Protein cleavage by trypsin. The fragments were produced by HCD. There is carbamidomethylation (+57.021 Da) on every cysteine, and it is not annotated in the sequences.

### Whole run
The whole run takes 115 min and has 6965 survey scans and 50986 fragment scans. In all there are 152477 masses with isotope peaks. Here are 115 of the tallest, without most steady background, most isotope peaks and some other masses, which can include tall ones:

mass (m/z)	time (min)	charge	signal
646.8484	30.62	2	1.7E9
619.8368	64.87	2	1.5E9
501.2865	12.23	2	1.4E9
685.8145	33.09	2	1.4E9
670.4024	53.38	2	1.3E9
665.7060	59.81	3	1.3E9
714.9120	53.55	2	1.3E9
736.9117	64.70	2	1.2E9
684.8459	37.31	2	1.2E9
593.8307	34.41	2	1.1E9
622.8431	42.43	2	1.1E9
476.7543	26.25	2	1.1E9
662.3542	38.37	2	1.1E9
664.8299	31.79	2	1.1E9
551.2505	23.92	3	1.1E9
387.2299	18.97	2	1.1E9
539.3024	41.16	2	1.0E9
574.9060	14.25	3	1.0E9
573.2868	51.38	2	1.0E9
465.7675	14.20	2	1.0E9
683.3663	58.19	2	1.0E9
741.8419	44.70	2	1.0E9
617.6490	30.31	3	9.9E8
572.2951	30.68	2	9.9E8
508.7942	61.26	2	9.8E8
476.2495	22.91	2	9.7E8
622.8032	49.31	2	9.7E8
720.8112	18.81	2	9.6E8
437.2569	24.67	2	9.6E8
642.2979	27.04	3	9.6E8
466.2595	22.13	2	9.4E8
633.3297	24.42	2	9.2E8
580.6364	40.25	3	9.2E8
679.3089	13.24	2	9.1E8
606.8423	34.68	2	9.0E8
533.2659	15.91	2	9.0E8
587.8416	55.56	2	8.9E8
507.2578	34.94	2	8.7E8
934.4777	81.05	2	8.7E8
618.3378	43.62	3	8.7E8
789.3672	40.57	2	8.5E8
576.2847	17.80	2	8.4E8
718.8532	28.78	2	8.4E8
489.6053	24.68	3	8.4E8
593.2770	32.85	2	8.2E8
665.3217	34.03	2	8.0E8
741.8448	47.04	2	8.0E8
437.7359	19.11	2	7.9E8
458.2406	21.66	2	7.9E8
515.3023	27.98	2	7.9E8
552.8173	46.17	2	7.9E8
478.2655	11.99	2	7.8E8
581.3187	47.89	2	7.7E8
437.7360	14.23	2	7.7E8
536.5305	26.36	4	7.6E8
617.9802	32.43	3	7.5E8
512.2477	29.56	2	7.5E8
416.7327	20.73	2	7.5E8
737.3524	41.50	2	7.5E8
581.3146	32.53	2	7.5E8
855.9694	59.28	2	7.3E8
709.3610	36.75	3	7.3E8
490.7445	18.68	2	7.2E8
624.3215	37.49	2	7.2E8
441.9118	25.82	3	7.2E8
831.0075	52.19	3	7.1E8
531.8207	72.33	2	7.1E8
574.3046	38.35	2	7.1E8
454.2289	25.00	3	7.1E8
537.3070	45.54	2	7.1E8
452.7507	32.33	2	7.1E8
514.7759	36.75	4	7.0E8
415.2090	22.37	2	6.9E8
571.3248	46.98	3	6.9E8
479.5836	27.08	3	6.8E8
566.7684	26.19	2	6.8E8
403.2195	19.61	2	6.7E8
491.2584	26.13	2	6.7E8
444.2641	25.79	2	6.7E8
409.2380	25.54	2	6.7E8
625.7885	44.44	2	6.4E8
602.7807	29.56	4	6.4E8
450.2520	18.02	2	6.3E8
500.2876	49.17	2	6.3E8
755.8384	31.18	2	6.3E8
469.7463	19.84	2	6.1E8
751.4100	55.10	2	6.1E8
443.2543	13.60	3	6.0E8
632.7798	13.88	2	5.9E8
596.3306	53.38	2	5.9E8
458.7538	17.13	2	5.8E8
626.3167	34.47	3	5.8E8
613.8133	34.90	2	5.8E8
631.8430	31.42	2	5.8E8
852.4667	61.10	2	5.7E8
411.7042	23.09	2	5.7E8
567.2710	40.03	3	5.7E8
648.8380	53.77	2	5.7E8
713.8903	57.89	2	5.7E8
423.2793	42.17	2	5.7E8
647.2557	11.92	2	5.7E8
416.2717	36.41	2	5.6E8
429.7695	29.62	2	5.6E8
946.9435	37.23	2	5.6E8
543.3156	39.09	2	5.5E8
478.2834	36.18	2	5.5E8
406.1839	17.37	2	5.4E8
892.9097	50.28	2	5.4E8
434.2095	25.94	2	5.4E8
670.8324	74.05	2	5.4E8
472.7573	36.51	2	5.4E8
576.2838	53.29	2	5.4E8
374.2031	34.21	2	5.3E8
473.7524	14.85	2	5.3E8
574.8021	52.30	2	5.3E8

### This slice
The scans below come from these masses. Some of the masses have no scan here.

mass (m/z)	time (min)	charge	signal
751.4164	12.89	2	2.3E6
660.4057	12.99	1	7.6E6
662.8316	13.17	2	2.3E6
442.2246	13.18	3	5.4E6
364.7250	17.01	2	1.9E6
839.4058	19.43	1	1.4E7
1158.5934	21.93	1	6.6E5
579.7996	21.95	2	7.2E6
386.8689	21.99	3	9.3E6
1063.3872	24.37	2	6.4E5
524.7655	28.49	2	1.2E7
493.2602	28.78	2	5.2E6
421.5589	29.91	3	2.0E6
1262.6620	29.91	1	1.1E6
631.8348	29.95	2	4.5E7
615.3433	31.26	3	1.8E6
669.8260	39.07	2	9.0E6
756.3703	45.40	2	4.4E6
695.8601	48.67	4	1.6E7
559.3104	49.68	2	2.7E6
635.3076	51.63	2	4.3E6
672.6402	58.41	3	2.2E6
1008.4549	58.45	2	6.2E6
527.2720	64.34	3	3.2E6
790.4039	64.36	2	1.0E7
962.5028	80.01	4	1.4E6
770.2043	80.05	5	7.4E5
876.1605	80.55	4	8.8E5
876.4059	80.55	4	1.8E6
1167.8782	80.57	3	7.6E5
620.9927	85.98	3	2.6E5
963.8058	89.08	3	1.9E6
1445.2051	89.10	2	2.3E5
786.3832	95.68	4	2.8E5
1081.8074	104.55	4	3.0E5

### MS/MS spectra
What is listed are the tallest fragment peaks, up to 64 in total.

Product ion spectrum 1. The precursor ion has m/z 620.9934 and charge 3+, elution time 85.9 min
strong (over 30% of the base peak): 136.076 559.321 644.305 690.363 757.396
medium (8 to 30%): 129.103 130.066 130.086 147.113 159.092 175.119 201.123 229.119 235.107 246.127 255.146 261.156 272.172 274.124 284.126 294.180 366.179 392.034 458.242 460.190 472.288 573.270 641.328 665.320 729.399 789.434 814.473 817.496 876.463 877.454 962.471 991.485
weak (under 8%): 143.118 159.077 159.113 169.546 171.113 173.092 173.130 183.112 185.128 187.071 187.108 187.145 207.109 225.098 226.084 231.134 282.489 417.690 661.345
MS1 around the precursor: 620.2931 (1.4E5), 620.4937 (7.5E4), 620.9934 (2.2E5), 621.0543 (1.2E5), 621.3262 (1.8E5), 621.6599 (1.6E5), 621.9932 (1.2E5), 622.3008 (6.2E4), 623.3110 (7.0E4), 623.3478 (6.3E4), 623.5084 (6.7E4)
Candidate: CLGELALLDSVMSTVPR (prob. 0.99)
Fragment matches: 143.118 = LG-CO internal, 159.077 = GE-CO internal, 159.113 = SV-CO internal, 171.113 = LG internal, 173.130 = TV-CO internal, 175.119 = y1, 183.112 = TV-H2O internal, 185.128 = LA internal, 187.071 = GE internal, 187.108 = SV internal, 201.123 = TV internal, 229.119 = LD internal, 246.127 = a2, 255.146 = y2-NH3, 272.172 = y2, 274.124 = b2, 460.190 = b4, 472.288 = y4, 559.321 = y5, 573.270 = b5, 644.305 = b6, 690.363 = y6, 729.399 = a7, 757.396 = b7, 789.434 = y7, 876.463 = y8, 991.485 = y9

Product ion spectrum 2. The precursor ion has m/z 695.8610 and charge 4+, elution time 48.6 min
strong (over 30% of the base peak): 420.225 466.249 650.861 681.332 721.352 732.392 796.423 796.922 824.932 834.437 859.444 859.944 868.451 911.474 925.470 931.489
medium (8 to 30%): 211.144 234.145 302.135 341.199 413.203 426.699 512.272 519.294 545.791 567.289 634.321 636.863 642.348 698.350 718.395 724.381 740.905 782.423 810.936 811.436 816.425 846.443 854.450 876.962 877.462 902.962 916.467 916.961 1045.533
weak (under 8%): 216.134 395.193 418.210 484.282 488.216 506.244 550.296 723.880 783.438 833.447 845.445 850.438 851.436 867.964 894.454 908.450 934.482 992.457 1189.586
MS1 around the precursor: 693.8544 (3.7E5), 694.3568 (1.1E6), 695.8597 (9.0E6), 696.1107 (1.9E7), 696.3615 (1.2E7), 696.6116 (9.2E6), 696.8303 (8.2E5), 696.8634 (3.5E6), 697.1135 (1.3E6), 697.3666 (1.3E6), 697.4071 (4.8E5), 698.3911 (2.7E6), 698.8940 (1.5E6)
Candidate: SPRPENPGVRPLYQGSNPISDVWSK (prob. 0.99)
Fragment matches: 211.144 = PL internal, 216.134 = y2-H2O, 234.145 = y2, 302.135 = SDV internal, 413.203 = PISD internal, 418.210 = b8++, 420.225 = y3, 466.249 = y8++, 488.216 = SDVW internal, 512.272 = PISDV internal, 519.294 = y4, 545.791 = b10++, 550.296 = b15+++, 567.289 = b5, 634.321 = y5, 642.348 = b12-NH3++, 650.861 = b12++, 681.332 = b6, 698.350 = PISDVW internal, 721.352 = y6, 723.880 = b13-NH3++, 724.381 = b13-NH3++ iso1, 732.392 = b13++, 796.423 = b14++, 796.922 = b14++ iso1, 816.425 = y7-H2O, 824.932 = b15++, 834.437 = y7, 859.444 = b16-H2O++, 859.944 = b16-H2O++ iso1, 868.451 = b16++, 916.467 = b9-H2O, 916.961 = b17-NH3++, 925.470 = b17++, 931.489 = y8, 934.482 = b9, 1045.533 = y9, 1189.586 = y11

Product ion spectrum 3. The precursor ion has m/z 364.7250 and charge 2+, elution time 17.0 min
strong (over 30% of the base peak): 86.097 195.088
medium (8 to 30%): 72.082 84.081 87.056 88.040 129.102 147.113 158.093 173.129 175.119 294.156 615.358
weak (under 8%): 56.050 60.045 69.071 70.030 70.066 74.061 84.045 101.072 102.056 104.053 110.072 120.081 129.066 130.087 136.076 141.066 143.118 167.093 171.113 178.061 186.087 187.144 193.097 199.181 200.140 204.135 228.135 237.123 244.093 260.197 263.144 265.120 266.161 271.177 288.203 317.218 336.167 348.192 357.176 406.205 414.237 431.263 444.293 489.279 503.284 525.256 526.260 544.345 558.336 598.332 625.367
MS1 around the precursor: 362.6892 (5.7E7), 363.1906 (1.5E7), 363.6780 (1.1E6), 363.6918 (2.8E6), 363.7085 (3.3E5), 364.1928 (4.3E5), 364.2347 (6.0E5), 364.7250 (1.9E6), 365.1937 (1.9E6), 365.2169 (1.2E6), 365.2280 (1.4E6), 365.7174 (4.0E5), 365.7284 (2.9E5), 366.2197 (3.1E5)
Candidate: LGNGVLR (prob. 0.98)
Fragment matches: 72.082 = Imm-V, 86.097 = Imm-L/I, 87.056 = Imm-N, 143.118 = a2, 158.093 = y1-NH3, 171.113 = b2, 175.119 = y1, 271.177 = y2-NH3, 288.203 = y2, 444.293 = y4, 558.336 = y5, 598.332 = y6-NH3, 615.358 = y6

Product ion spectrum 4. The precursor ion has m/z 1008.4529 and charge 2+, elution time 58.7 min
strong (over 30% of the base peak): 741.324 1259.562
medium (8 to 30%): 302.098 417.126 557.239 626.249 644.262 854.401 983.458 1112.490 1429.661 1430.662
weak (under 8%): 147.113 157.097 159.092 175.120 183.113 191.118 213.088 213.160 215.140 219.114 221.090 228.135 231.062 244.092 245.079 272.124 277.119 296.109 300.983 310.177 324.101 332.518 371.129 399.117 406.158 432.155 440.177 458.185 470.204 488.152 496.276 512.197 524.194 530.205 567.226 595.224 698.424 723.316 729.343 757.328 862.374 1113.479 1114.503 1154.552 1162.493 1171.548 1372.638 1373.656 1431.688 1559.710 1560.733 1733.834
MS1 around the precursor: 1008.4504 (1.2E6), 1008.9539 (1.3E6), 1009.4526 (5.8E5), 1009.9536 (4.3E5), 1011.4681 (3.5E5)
Candidate: AGVDDEGIFEELPSSCYK (prob. 0.99)
Fragment matches: 147.113 = y1, 157.097 = GV internal, 228.135 = b3, 231.062 = DD internal, 245.079 = DE internal, 272.124 = GVD internal, 277.119 = FE internal, 302.098 = DEG internal, 310.177 = y2, 324.101 = CY internal, 406.158 = FEE internal, 417.126 = DDEG internal, 432.155 = PSSC internal, 440.177 = b5-H2O, 458.185 = b5, 470.204 = y3, 557.239 = y4, 626.249 = b7-H2O, 644.262 = b7, 723.316 = y6-H2O, 729.343 = a8, 741.324 = y6, 757.328 = b8, 854.401 = y7, 983.458 = y8, 1112.490 = y9, 1162.493 = b11, 1259.562 = y10, 1372.638 = b13, 1429.661 = y12, 1430.662 = y12 iso1

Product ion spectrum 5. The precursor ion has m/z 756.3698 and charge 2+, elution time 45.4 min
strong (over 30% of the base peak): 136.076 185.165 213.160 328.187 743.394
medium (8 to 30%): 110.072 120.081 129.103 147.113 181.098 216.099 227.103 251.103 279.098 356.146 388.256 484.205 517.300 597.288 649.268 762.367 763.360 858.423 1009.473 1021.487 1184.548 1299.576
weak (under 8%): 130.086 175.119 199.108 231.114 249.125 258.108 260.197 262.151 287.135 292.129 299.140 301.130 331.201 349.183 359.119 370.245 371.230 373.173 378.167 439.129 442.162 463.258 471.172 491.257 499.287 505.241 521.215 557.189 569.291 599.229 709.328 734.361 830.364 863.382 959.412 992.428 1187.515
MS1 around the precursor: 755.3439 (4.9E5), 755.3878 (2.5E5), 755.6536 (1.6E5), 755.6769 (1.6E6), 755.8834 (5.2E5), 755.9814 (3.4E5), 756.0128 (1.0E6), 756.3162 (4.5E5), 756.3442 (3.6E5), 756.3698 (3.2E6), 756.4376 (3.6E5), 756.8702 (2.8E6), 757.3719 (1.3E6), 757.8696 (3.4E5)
Candidate: LVDYYDPEEQLK (prob. 0.99)
Fragment matches: 129.103 = y1-H2O, 130.086 = y1-NH3, 136.076 = Imm-Y, 147.113 = y1, 185.165 = a2, 199.108 = PE-CO internal, 213.160 = b2, 227.103 = PE internal, 251.103 = DY-CO internal, 258.108 = EQ internal, 260.197 = y2, 279.098 = DY internal, 328.187 = b3, 356.146 = PEE internal, 370.245 = y3-H2O, 371.230 = y3-NH3, 378.167 = VDY internal, 388.256 = y3, 442.162 = DYY internal, 471.172 = DPEE internal, 484.205 = PEEQ internal, 499.287 = y4-H2O, 517.300 = y4, 557.189 = DYYD internal, 597.288 = PEEQL internal, 743.394 = y6, 858.423 = y7, 1021.487 = y8, 1184.548 = y9, 1299.576 = y10

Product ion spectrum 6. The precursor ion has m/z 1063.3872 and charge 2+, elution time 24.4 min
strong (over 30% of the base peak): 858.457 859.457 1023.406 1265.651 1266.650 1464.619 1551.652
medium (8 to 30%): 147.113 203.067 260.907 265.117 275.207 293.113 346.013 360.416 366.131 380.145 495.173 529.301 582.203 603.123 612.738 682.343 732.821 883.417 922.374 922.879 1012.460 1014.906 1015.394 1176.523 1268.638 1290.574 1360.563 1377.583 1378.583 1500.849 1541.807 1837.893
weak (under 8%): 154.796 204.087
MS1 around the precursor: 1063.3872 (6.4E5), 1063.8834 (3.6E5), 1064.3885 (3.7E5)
Candidate: none found

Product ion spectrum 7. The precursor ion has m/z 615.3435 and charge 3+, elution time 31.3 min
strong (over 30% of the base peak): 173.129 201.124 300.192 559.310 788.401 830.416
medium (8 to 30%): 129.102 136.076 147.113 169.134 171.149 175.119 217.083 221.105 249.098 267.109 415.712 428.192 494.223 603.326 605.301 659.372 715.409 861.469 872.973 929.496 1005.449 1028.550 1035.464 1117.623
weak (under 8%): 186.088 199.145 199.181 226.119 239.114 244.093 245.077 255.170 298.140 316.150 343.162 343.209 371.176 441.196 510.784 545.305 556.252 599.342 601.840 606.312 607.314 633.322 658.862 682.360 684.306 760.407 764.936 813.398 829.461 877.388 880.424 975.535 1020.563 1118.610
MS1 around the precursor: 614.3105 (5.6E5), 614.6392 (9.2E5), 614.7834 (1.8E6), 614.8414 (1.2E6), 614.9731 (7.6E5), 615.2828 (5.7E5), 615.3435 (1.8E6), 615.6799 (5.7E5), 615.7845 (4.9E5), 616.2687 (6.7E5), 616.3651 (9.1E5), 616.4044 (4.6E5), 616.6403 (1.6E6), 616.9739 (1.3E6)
Candidate: VSEVLNARPPHVIGAER (prob. 0.90)
Fragment matches: 175.119 = y1, 298.140 = b3-H2O, 316.150 = b3, 545.305 = y5, 601.840 = y11++, 658.862 = y12++, 715.409 = y13++, 764.936 = y14++, 829.461 = y15++, 872.973 = y16++, 975.535 = y9

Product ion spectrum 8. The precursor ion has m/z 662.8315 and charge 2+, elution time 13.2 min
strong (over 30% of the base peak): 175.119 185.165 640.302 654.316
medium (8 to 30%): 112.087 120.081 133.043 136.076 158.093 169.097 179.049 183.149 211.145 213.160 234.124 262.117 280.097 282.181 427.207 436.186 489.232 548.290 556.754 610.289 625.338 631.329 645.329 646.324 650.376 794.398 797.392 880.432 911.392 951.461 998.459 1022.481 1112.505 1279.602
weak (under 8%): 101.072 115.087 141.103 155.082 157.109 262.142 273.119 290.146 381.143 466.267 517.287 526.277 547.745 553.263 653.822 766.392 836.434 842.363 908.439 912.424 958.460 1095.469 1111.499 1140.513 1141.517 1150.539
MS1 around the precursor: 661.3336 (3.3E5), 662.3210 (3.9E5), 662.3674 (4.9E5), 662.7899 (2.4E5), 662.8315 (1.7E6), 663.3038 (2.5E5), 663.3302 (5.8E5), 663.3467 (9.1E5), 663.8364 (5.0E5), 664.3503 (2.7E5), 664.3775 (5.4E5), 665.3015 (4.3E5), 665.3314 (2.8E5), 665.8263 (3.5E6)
Candidate: LVNSNGDVVHDR (prob. 0.90)
Fragment matches: 112.087 = Imm-R-NH3, 157.109 = y1-H2O, 158.093 = y1-NH3, 175.119 = y1, 185.165 = a2, 213.160 = b2, 273.119 = y2-NH3, 290.146 = y2, 427.207 = y3, 526.277 = y4, 547.745 = y10-H2O++, 556.754 = y10++, 625.338 = y5, 653.822 = prec-H2O++, 654.316 = prec-NH3++, 797.392 = y7, 998.459 = y9, 1095.469 = y10-NH3, 1112.505 = y10, 1150.539 = b11

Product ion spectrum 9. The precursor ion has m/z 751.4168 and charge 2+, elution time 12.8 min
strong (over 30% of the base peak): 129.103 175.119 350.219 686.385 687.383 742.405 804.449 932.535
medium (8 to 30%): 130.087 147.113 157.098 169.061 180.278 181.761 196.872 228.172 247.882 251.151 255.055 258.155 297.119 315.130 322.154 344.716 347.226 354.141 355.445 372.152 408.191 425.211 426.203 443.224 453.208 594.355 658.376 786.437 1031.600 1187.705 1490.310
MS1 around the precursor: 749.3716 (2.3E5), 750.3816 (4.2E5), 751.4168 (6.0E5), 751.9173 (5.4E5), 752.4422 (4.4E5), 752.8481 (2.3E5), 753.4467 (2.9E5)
Candidate: EGQGVVKPTTGTTVK (prob. 0.99)
Fragment matches: 129.103 = y1-H2O, 130.087 = y1-NH3, 147.113 = y1, 157.098 = GV internal, 169.061 = b2-H2O, 228.172 = y2-H2O, 297.119 = b3-H2O, 315.130 = b3, 347.226 = y3, 354.141 = b4-H2O, 372.152 = b4, 453.208 = b5-H2O, 594.355 = y12++, 658.376 = y13++, 742.405 = prec-H2O++, 786.437 = y8-H2O, 804.449 = y8, 932.535 = y9, 1031.600 = y10, 1187.705 = y12

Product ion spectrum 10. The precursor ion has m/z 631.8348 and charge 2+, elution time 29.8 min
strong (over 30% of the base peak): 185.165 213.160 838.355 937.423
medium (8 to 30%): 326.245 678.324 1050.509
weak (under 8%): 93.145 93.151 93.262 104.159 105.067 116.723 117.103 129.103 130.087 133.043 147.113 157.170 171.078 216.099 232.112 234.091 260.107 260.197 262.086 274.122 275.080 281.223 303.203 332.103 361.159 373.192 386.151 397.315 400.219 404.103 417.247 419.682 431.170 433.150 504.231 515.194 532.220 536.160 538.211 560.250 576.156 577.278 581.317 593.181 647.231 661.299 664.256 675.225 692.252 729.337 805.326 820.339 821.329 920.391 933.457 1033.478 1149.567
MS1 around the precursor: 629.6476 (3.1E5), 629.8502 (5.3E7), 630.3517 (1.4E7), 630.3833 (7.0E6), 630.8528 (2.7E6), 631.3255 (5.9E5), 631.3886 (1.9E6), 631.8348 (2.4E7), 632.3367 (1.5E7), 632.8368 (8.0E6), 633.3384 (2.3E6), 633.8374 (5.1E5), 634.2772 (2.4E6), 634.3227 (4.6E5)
Candidate: LVIVCTCNGVK (prob. 0.99)
Fragment matches: 129.103 = y1-H2O, 130.087 = y1-NH3, 133.043 = Imm-C(cam), 147.113 = y1, 185.165 = a2, 213.160 = b2, 232.112 = VC-CO internal, 234.091 = CT-CO internal, 260.107 = VC internal, 262.086 = CT internal, 275.080 = CN internal, 303.203 = y3, 326.245 = b3, 332.103 = CNG internal, 373.192 = IVC internal, 400.219 = y4-NH3, 417.247 = y4, 419.682 = y7++, 431.170 = CNGV internal, 433.150 = TCNG internal, 536.160 = CTCN internal, 560.250 = y5-NH3, 577.278 = y5, 661.299 = y6-NH3, 678.324 = y6, 820.339 = y7-H2O, 821.329 = y7-NH3, 838.355 = y7, 920.391 = y8-NH3, 937.423 = y8, 1033.478 = y9-NH3, 1050.509 = y9, 1149.567 = y10

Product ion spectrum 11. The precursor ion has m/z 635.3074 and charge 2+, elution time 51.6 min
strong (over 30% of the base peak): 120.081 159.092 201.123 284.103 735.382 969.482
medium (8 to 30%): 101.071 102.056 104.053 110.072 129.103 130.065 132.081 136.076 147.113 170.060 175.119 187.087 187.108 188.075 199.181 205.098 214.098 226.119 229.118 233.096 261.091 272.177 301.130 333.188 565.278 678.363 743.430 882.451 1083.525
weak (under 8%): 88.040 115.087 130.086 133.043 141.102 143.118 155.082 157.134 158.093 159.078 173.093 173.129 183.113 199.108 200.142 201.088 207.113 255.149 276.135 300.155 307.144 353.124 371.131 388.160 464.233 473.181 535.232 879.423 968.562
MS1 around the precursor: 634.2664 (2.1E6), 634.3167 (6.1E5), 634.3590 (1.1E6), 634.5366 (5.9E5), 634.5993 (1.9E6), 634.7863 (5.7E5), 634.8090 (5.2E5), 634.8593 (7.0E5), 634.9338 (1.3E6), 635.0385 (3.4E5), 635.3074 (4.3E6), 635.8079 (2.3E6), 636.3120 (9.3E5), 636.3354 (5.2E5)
Candidate: WNSFGITMGTR (prob. 0.99)
Fragment matches: 104.053 = Imm-M, 120.081 = Imm-F, 158.093 = y1-NH3, 159.078 = GT internal, 159.092 = Imm-W, 175.119 = y1, 205.098 = FG internal, 233.096 = TM internal, 284.103 = b2-NH3, 301.130 = b2, 333.188 = y3, 371.131 = b3-NH3, 388.160 = b3, 464.233 = y4, 535.232 = b4, 565.278 = y5, 678.363 = y6, 735.382 = y7, 882.451 = y8, 969.482 = y9, 1083.525 = y10

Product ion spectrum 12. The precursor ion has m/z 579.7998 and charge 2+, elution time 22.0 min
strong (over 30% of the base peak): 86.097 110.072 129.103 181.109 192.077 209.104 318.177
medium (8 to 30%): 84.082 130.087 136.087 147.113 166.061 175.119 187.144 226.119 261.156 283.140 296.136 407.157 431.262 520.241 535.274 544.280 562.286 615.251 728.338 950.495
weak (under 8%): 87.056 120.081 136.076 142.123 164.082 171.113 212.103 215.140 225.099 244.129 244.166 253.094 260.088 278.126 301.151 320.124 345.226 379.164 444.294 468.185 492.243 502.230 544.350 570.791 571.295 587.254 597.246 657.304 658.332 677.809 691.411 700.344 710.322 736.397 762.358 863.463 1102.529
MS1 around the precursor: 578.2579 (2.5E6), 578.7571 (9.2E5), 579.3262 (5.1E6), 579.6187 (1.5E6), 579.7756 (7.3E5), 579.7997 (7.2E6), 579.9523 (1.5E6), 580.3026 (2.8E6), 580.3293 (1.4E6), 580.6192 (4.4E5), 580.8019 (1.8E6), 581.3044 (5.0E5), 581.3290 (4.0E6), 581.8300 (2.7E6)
Candidate: AHSGDFIIGNK (prob. 0.99)
Fragment matches: 84.082 = Imm-K-NH3, 86.097 = Imm-L/I, 87.056 = Imm-N, 110.072 = Imm-H, 120.081 = Imm-F, 129.103 = y1-H2O, 130.087 = y1-NH3, 147.113 = y1, 171.113 = IG internal, 181.109 = a2, 209.104 = b2, 225.099 = HS internal, 244.129 = y2-NH3, 260.088 = SGD internal, 261.156 = y2, 278.126 = b3-H2O, 296.136 = b3, 301.151 = y3-NH3, 318.177 = y3, 320.124 = GDF internal, 407.157 = SGDF internal, 431.262 = y4, 468.185 = b5, 535.274 = y10-H2O++, 544.280 = y10++, 544.350 = y5, 570.791 = prec-H2O++, 571.295 = prec-H2O++ iso1, 587.254 = a6, 597.246 = b6-H2O, 615.251 = b6, 691.411 = y6, 700.344 = a7, 710.322 = b7-H2O, 728.338 = b7, 863.463 = y8, 950.495 = y9

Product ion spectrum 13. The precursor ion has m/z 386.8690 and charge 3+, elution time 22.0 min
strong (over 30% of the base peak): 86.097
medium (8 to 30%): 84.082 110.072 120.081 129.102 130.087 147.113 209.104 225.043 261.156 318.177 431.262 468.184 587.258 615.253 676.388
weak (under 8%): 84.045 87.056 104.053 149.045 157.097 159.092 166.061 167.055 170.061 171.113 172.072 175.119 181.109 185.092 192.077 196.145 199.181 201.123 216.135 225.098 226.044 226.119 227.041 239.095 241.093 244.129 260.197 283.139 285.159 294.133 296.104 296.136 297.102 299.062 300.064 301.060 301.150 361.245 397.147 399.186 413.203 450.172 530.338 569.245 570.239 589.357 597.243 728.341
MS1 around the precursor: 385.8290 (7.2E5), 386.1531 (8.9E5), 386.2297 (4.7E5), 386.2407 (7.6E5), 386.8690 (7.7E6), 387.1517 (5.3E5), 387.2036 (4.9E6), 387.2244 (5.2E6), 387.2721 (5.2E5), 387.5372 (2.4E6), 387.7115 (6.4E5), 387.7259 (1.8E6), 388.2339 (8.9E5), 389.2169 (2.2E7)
Same neutral mass as scan 12, at another charge and at about the same time. Shared peaks include that scan's b3, b5, b6, b7, y1, y2, y3 and y4.
Candidate: AHSGDFIIGNK (prob. 0.99)
Fragment matches: 84.082 = Imm-K-NH3, 86.097 = Imm-L/I, 87.056 = Imm-N, 110.072 = Imm-H, 120.081 = Imm-F, 129.102 = y1-H2O, 130.087 = y1-NH3, 147.113 = y1, 171.113 = IG internal, 172.072 = GN internal, 181.109 = a2, 209.104 = b2, 216.135 = y4++, 225.098 = HS internal, 244.129 = y2-NH3, 261.156 = y2, 296.136 = b3, 301.150 = y3-NH3, 318.177 = y3, 397.147 = HSGD internal, 431.262 = y4, 450.172 = b5-H2O, 468.184 = b5, 587.258 = a6, 597.243 = b6-H2O, 615.253 = b6, 728.341 = b7

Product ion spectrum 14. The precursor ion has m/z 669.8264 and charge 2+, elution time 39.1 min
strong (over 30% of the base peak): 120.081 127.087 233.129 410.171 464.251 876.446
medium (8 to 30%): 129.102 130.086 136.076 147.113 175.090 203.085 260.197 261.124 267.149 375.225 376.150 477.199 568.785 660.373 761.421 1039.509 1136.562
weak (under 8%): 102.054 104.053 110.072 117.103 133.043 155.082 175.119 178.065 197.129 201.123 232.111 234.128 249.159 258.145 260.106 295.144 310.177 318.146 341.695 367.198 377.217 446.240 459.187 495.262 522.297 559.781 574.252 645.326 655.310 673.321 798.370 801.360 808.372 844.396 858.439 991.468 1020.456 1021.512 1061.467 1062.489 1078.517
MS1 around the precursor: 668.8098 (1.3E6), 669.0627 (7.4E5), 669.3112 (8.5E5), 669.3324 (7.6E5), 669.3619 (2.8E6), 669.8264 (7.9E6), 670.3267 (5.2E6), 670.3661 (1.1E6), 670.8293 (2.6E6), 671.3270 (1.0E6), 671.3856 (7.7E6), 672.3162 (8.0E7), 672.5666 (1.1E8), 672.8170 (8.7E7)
Candidate: AMPYDTPVPGYK (prob. 0.99)
Fragment matches: 104.053 = Imm-M, 127.087 = PG-CO internal, 129.102 = y1-H2O, 130.086 = y1-NH3, 136.076 = Imm-Y, 147.113 = y1, 155.082 = PG internal, 175.090 = a2, 197.129 = PV internal, 203.085 = b2, 233.129 = PY-CO internal, 261.124 = PY internal, 310.177 = y2, 318.146 = PGY internal, 367.198 = y3, 376.150 = PYD internal, 446.240 = y4-H2O, 464.251 = y4, 477.199 = PYDT internal, 559.781 = y10-H2O++, 568.785 = y10++, 574.252 = PYDTP internal, 660.373 = y6, 673.321 = PYDTPV internal, 761.421 = y7, 858.439 = y8-H2O, 876.446 = y8, 1039.509 = y9, 1136.562 = y10

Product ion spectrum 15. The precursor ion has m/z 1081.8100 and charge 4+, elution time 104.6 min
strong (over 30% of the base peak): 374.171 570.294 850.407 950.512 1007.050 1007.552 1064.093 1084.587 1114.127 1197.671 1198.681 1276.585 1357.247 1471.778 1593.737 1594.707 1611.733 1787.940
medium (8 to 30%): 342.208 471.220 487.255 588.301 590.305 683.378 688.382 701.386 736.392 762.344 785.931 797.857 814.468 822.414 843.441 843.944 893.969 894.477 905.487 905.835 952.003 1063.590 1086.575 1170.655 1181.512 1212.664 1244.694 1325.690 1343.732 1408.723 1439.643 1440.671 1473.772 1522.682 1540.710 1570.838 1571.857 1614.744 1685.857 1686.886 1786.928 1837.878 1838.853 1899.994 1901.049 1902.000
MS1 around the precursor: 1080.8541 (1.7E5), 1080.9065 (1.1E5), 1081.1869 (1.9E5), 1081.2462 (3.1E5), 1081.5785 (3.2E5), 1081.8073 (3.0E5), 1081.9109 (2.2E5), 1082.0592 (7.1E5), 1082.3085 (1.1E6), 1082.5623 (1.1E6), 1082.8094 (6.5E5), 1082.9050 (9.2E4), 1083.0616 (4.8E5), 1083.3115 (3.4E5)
Candidate: NNLELEHPDVDYTAPEFLTLIITDVGAMKPEAVGEELIK (prob. 0.99)
Fragment matches: 374.171 = PEF internal, 471.220 = b4, 487.255 = PEFL internal, 588.301 = PEFLT internal, 688.382 = y6, 701.386 = PEFLTL internal, 736.392 = y14++, 762.344 = b13-NH3++, 785.931 = y15++, 797.857 = b14-NH3++, 822.414 = a7, 843.441 = y16++, 843.944 = y16++ iso1, 850.407 = b7, 893.969 = y17++, 894.477 = y17++ iso1, 950.512 = y18++, 1007.050 = y19++, 1007.552 = y19++ iso1, 1063.590 = y20++, 1064.093 = y20++ iso1, 1084.587 = y10, 1114.127 = y21++, 1170.655 = y22++, 1212.664 = y11, 1276.585 = b11, 1325.690 = y12-H2O, 1343.732 = y12, 1357.247 = y25++, 1439.643 = b12, 1471.778 = y14, 1522.682 = b13-H2O, 1540.710 = b13, 1570.838 = y15, 1593.737 = b14-H2O, 1594.707 = b14-NH3, 1611.733 = b14, 1685.857 = y16, 1786.928 = y17, 1787.940 = y17 iso1, 1899.994 = y18

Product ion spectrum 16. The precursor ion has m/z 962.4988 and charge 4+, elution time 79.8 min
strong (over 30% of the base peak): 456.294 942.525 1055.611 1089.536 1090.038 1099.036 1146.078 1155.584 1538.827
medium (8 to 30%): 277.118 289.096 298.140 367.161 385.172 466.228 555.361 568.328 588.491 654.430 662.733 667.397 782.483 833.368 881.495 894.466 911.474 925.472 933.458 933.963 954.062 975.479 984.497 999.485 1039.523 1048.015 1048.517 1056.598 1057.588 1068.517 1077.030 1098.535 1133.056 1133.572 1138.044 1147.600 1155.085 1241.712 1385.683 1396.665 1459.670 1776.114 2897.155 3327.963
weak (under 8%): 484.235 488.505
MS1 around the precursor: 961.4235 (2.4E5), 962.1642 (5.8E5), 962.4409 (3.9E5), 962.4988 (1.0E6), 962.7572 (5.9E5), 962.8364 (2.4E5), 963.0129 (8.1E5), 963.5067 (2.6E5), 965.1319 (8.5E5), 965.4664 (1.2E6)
Candidate: IGFIHVDVAANDVHTFETQTIPEASVICQVVPIAR (prob. 0.90)
Fragment matches: 277.118 = FE internal, 289.096 = CQ internal, 298.140 = PEA internal, 385.172 = PEAS internal, 456.294 = y4, 555.361 = y5, 568.328 = b5, 654.430 = y6, 667.397 = b6, 782.483 = y7, 881.495 = b8, 933.458 = b17++, 933.963 = b17++ iso1, 942.525 = y8, 975.479 = b18-NH3++, 1039.523 = b19-NH3++, 1048.015 = b19++, 1048.517 = b19++ iso1, 1055.611 = y9, 1089.536 = b20-H2O++, 1090.038 = b20-NH3++, 1098.535 = b20++, 1099.036 = b20++ iso1, 1146.078 = b21-H2O++, 1155.085 = b21++, 1155.584 = b21++ iso1, 1241.712 = y11, 1538.827 = y14

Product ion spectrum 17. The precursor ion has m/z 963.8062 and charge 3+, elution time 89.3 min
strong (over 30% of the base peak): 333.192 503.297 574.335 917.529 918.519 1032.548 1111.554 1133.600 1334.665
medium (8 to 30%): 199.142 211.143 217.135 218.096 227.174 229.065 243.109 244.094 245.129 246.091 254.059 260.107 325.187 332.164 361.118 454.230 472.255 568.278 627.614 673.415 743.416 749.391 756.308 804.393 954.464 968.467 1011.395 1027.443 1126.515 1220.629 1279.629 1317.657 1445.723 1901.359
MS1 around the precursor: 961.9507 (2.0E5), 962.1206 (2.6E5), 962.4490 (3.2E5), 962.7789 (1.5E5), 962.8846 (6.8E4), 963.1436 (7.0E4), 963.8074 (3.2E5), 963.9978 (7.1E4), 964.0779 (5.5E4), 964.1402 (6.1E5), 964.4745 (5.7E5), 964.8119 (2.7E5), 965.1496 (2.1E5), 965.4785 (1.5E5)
Candidate: NMDPLNENVVGLMQNSTDPFVAGIWK (prob. 0.99)
Fragment matches: 199.142 = VV internal, 211.143 = PL internal, 217.135 = PF-CO internal, 218.096 = a2, 229.065 = b2-NH3, 243.109 = QN internal, 244.094 = NE internal, 245.129 = PF internal, 246.091 = b2, 260.107 = MQ internal, 325.187 = PLN internal, 333.192 = y2, 361.118 = b3, 454.230 = PLNE internal, 472.255 = PFVAG internal, 503.297 = y4, 574.335 = y5, 917.529 = y8, 1027.443 = b9, 1032.548 = y9, 1126.515 = b10, 1133.600 = y10, 1220.629 = y11, 1317.657 = y12-NH3, 1334.665 = y12, 1445.723 = y13-NH3

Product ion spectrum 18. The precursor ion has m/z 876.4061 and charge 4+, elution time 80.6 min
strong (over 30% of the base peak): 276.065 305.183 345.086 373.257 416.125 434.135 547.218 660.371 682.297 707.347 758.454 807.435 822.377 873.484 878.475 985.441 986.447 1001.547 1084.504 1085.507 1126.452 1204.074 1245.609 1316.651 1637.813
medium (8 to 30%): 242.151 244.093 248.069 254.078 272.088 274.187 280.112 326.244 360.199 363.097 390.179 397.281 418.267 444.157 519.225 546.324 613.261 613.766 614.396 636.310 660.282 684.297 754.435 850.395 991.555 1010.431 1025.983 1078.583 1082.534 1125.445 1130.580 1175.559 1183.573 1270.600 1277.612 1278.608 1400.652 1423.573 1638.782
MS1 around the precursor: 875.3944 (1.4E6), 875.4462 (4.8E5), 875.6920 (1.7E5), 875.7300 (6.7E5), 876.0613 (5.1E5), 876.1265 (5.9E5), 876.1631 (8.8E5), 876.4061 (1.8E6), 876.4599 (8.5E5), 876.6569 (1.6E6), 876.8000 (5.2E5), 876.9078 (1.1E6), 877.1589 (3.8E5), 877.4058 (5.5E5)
Candidate: DCSAILQCFGGELFEHPSCQSSLAFNQLTGK picked at isotope +1 (prob. 0.98)
Fragment matches: 244.093 = GGE internal, 248.069 = a2, 276.065 = b2, 305.183 = y3, 345.086 = b3-H2O, 363.097 = b3, 390.179 = FNQ internal, 416.125 = b4-H2O, 418.267 = y4, 434.135 = b4, 519.225 = a5, 546.324 = y5, 547.218 = b5, 660.371 = y6, 807.435 = y7, 878.475 = y8, 991.555 = y9, 1025.983 = y18++, 1078.583 = y10, 1082.534 = y19++, 1175.559 = y21++, 1204.074 = y22++, 1277.612 = y23++, 1637.813 = y15

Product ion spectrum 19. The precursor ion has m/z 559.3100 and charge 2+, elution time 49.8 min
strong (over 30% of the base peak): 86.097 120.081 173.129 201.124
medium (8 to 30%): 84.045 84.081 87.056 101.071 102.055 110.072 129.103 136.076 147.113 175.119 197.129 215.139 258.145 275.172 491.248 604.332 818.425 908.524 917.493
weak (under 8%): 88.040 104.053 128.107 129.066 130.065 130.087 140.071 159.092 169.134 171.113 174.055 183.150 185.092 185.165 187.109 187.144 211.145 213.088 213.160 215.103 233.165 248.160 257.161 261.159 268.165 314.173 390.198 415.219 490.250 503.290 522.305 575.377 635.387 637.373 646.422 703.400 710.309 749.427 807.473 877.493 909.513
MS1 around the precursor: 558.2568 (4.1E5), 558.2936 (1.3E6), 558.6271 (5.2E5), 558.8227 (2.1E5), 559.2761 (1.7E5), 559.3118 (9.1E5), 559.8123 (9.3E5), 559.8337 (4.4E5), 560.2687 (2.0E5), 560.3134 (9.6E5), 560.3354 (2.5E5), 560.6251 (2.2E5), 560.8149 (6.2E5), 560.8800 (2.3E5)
Candidate: SIVDVLTDQK (prob. 0.99)
Fragment matches: 84.045 = Imm-Q-NH3, 84.081 = Imm-K-NH3, 86.097 = Imm-L/I, 88.040 = Imm-D, 101.071 = Imm-Q, 129.103 = y1-H2O, 130.087 = y1-NH3, 147.113 = y1, 173.129 = a2, 185.165 = IV-CO internal, 187.109 = VD-CO internal, 187.144 = LT-CO internal, 197.129 = LT-H2O internal, 201.124 = b2, 213.160 = IV internal, 215.103 = VD internal, 215.139 = LT internal, 257.161 = y2-H2O, 258.145 = y2-NH3, 275.172 = y2, 314.173 = VDV internal, 390.198 = y3, 415.219 = b4, 491.248 = y4, 604.332 = y5, 703.400 = y6, 818.425 = y7, 917.493 = y8

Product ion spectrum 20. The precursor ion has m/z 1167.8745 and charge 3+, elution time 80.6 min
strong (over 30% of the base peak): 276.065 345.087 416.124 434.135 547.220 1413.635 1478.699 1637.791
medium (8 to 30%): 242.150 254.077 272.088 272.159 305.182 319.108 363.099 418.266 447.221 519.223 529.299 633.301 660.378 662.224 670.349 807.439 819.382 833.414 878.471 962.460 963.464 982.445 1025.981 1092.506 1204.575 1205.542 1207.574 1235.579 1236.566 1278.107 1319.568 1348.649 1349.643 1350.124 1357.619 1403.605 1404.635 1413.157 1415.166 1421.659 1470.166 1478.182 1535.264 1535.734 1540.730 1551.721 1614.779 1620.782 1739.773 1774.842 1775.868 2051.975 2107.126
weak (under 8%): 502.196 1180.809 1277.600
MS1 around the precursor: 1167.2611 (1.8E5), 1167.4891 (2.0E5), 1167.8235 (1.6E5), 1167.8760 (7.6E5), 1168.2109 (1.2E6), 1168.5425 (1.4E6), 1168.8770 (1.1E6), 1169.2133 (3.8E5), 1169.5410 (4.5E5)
Candidate: DCSAILQCFGGELFEHPSCQSSLAFNQLTGK (prob. 0.99)
Fragment matches: 242.150 = LQ internal, 272.159 = SAI internal, 276.065 = b2, 305.182 = y3, 319.108 = CSA internal, 345.087 = b3-H2O, 363.099 = b3, 416.124 = b4-H2O, 418.266 = y4, 434.135 = b4, 447.221 = GELF internal, 519.223 = a5, 529.299 = y5-NH3, 547.220 = b5, 660.378 = y6, 807.439 = y7, 878.471 = y8, 1025.981 = y18++, 1277.600 = y23++, 1278.107 = y23++ iso1, 1357.619 = y24++, 1413.157 = y25-NH3++, 1421.659 = y25++, 1478.182 = y26++, 1540.730 = y14, 1620.782 = y15-NH3, 1637.791 = y15, 1774.842 = y16

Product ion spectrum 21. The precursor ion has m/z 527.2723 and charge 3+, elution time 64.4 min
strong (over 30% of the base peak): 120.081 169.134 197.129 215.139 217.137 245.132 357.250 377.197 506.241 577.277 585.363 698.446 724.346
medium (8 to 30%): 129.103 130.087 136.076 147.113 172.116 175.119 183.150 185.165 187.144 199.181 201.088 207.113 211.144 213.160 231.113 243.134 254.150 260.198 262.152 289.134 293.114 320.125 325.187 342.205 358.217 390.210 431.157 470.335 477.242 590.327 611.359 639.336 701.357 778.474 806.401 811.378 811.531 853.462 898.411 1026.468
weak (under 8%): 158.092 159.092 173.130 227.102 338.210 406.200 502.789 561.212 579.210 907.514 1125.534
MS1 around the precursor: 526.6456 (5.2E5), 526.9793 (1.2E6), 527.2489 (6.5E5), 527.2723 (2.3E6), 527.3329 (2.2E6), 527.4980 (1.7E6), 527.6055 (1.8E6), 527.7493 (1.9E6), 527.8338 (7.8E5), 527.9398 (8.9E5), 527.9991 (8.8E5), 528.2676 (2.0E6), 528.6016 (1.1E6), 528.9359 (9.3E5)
Candidate: MILPVGASSFAEAMR (prob. 0.99)
Fragment matches: 120.081 = Imm-F, 158.092 = y1-NH3, 169.134 = PV-CO internal, 175.119 = y1, 183.150 = LP-CO internal, 197.129 = PV internal, 201.088 = AE internal, 211.144 = LP internal, 217.137 = a2, 245.132 = b2, 254.150 = PVG internal, 289.134 = y2-NH3, 325.187 = PVGA internal, 358.217 = b3, 377.197 = y3, 506.241 = y4, 577.277 = y5, 611.359 = b6, 724.346 = y6, 811.378 = y7, 898.411 = y8, 1026.468 = y10, 1125.534 = y11

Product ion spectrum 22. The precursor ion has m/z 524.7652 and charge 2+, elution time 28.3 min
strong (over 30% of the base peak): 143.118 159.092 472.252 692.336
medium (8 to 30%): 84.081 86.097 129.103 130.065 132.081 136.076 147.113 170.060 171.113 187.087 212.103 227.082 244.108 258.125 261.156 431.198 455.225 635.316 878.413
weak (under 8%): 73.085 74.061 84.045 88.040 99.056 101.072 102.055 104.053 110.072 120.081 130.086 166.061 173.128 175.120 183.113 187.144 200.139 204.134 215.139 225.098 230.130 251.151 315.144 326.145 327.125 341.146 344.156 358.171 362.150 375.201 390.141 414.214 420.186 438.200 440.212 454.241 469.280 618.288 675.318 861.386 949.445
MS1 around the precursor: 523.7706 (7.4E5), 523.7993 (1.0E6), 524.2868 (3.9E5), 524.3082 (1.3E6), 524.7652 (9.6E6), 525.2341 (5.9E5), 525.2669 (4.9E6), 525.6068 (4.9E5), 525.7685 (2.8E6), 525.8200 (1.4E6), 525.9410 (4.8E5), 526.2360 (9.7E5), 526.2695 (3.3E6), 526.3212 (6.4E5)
Candidate: VAWGYPNNK (prob. 0.99)
Fragment matches: 84.081 = Imm-K-NH3, 129.103 = y1-H2O, 130.086 = y1-NH3, 136.076 = Imm-Y, 143.118 = a2, 147.113 = y1, 159.092 = Imm-W, 171.113 = b2, 212.103 = PN internal, 230.130 = AW-CO internal, 244.108 = WG internal, 258.125 = AW internal, 261.156 = y2, 315.144 = AWG internal, 326.145 = PNN internal, 358.171 = y3-NH3, 375.201 = y3, 414.214 = b4, 431.198 = y7-NH3++, 454.241 = y4-H2O, 455.225 = y4-NH3, 472.252 = y4, 618.288 = y5-NH3, 635.316 = y5, 692.336 = y6, 861.386 = y7-NH3, 878.413 = y7, 949.445 = y8

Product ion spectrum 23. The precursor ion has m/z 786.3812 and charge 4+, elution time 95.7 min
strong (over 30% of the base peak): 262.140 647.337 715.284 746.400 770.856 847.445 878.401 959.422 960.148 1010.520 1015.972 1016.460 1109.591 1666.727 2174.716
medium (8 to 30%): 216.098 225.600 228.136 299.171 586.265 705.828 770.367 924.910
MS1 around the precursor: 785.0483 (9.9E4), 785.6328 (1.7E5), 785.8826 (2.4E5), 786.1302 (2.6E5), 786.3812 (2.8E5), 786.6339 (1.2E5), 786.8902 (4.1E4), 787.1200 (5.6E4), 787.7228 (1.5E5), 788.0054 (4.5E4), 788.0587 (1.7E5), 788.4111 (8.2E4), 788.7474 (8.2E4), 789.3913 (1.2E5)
Candidate: KFDADGSGKLEFDEFCALVYTVANTVDK picked at isotope +3 (prob. 0.90)
Fragment matches: 216.098 = NT internal, 262.140 = y2, 647.337 = y6, 705.828 = b13++, 746.400 = y7, 770.367 = b14++, 847.445 = y8, 959.422 = b17++, 1010.520 = y9, 1015.972 = b18++, 1109.591 = y10

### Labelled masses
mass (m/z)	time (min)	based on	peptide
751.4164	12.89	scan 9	EGQGVVKPTTGTTVK
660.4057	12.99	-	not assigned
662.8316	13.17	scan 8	LVNSNGDVVHDR
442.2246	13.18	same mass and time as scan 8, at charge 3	LVNSNGDVVHDR
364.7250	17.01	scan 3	LGNGVLR
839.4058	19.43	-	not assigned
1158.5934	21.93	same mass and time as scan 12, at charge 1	AHSGDFIIGNK
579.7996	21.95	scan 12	AHSGDFIIGNK
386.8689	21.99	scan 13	AHSGDFIIGNK
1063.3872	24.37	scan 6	not assigned
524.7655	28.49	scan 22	VAWGYPNNK
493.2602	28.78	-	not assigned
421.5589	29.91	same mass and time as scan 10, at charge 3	LVIVCTCNGVK
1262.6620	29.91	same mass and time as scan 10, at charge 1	LVIVCTCNGVK
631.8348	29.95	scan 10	LVIVCTCNGVK
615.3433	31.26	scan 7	VSEVLNARPPHVIGAER
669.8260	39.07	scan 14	AMPYDTPVPGYK
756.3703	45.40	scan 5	LVDYYDPEEQLK
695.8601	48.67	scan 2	SPRPENPGVRPLYQGSNPISDVWSK
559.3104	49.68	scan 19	SIVDVLTDQK
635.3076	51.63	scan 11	WNSFGITMGTR
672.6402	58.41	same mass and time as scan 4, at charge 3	AGVDDEGIFEELPSSCYK
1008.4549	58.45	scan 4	AGVDDEGIFEELPSSCYK
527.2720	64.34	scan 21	MILPVGASSFAEAMR
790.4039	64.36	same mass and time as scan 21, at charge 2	MILPVGASSFAEAMR
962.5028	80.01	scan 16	IGFIHVDVAANDVHTFETQTIPEASVICQVVPIAR
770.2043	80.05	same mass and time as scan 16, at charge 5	IGFIHVDVAANDVHTFETQTIPEASVICQVVPIAR
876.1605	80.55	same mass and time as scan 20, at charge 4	DCSAILQCFGGELFEHPSCQSSLAFNQLTGK
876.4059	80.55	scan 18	DCSAILQCFGGELFEHPSCQSSLAFNQLTGK picked at isotope +1
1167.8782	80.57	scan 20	DCSAILQCFGGELFEHPSCQSSLAFNQLTGK
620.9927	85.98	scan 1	CLGELALLDSVMSTVPR
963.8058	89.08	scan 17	NMDPLNENVVGLMQNSTDPFVAGIWK
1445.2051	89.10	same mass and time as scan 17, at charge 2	NMDPLNENVVGLMQNSTDPFVAGIWK
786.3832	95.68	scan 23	KFDADGSGKLEFDEFCALVYTVANTVDK picked at isotope +3
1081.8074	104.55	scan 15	NNLELEHPDVDYTAPEFLTLIITDVGAMKPEAVGEELIK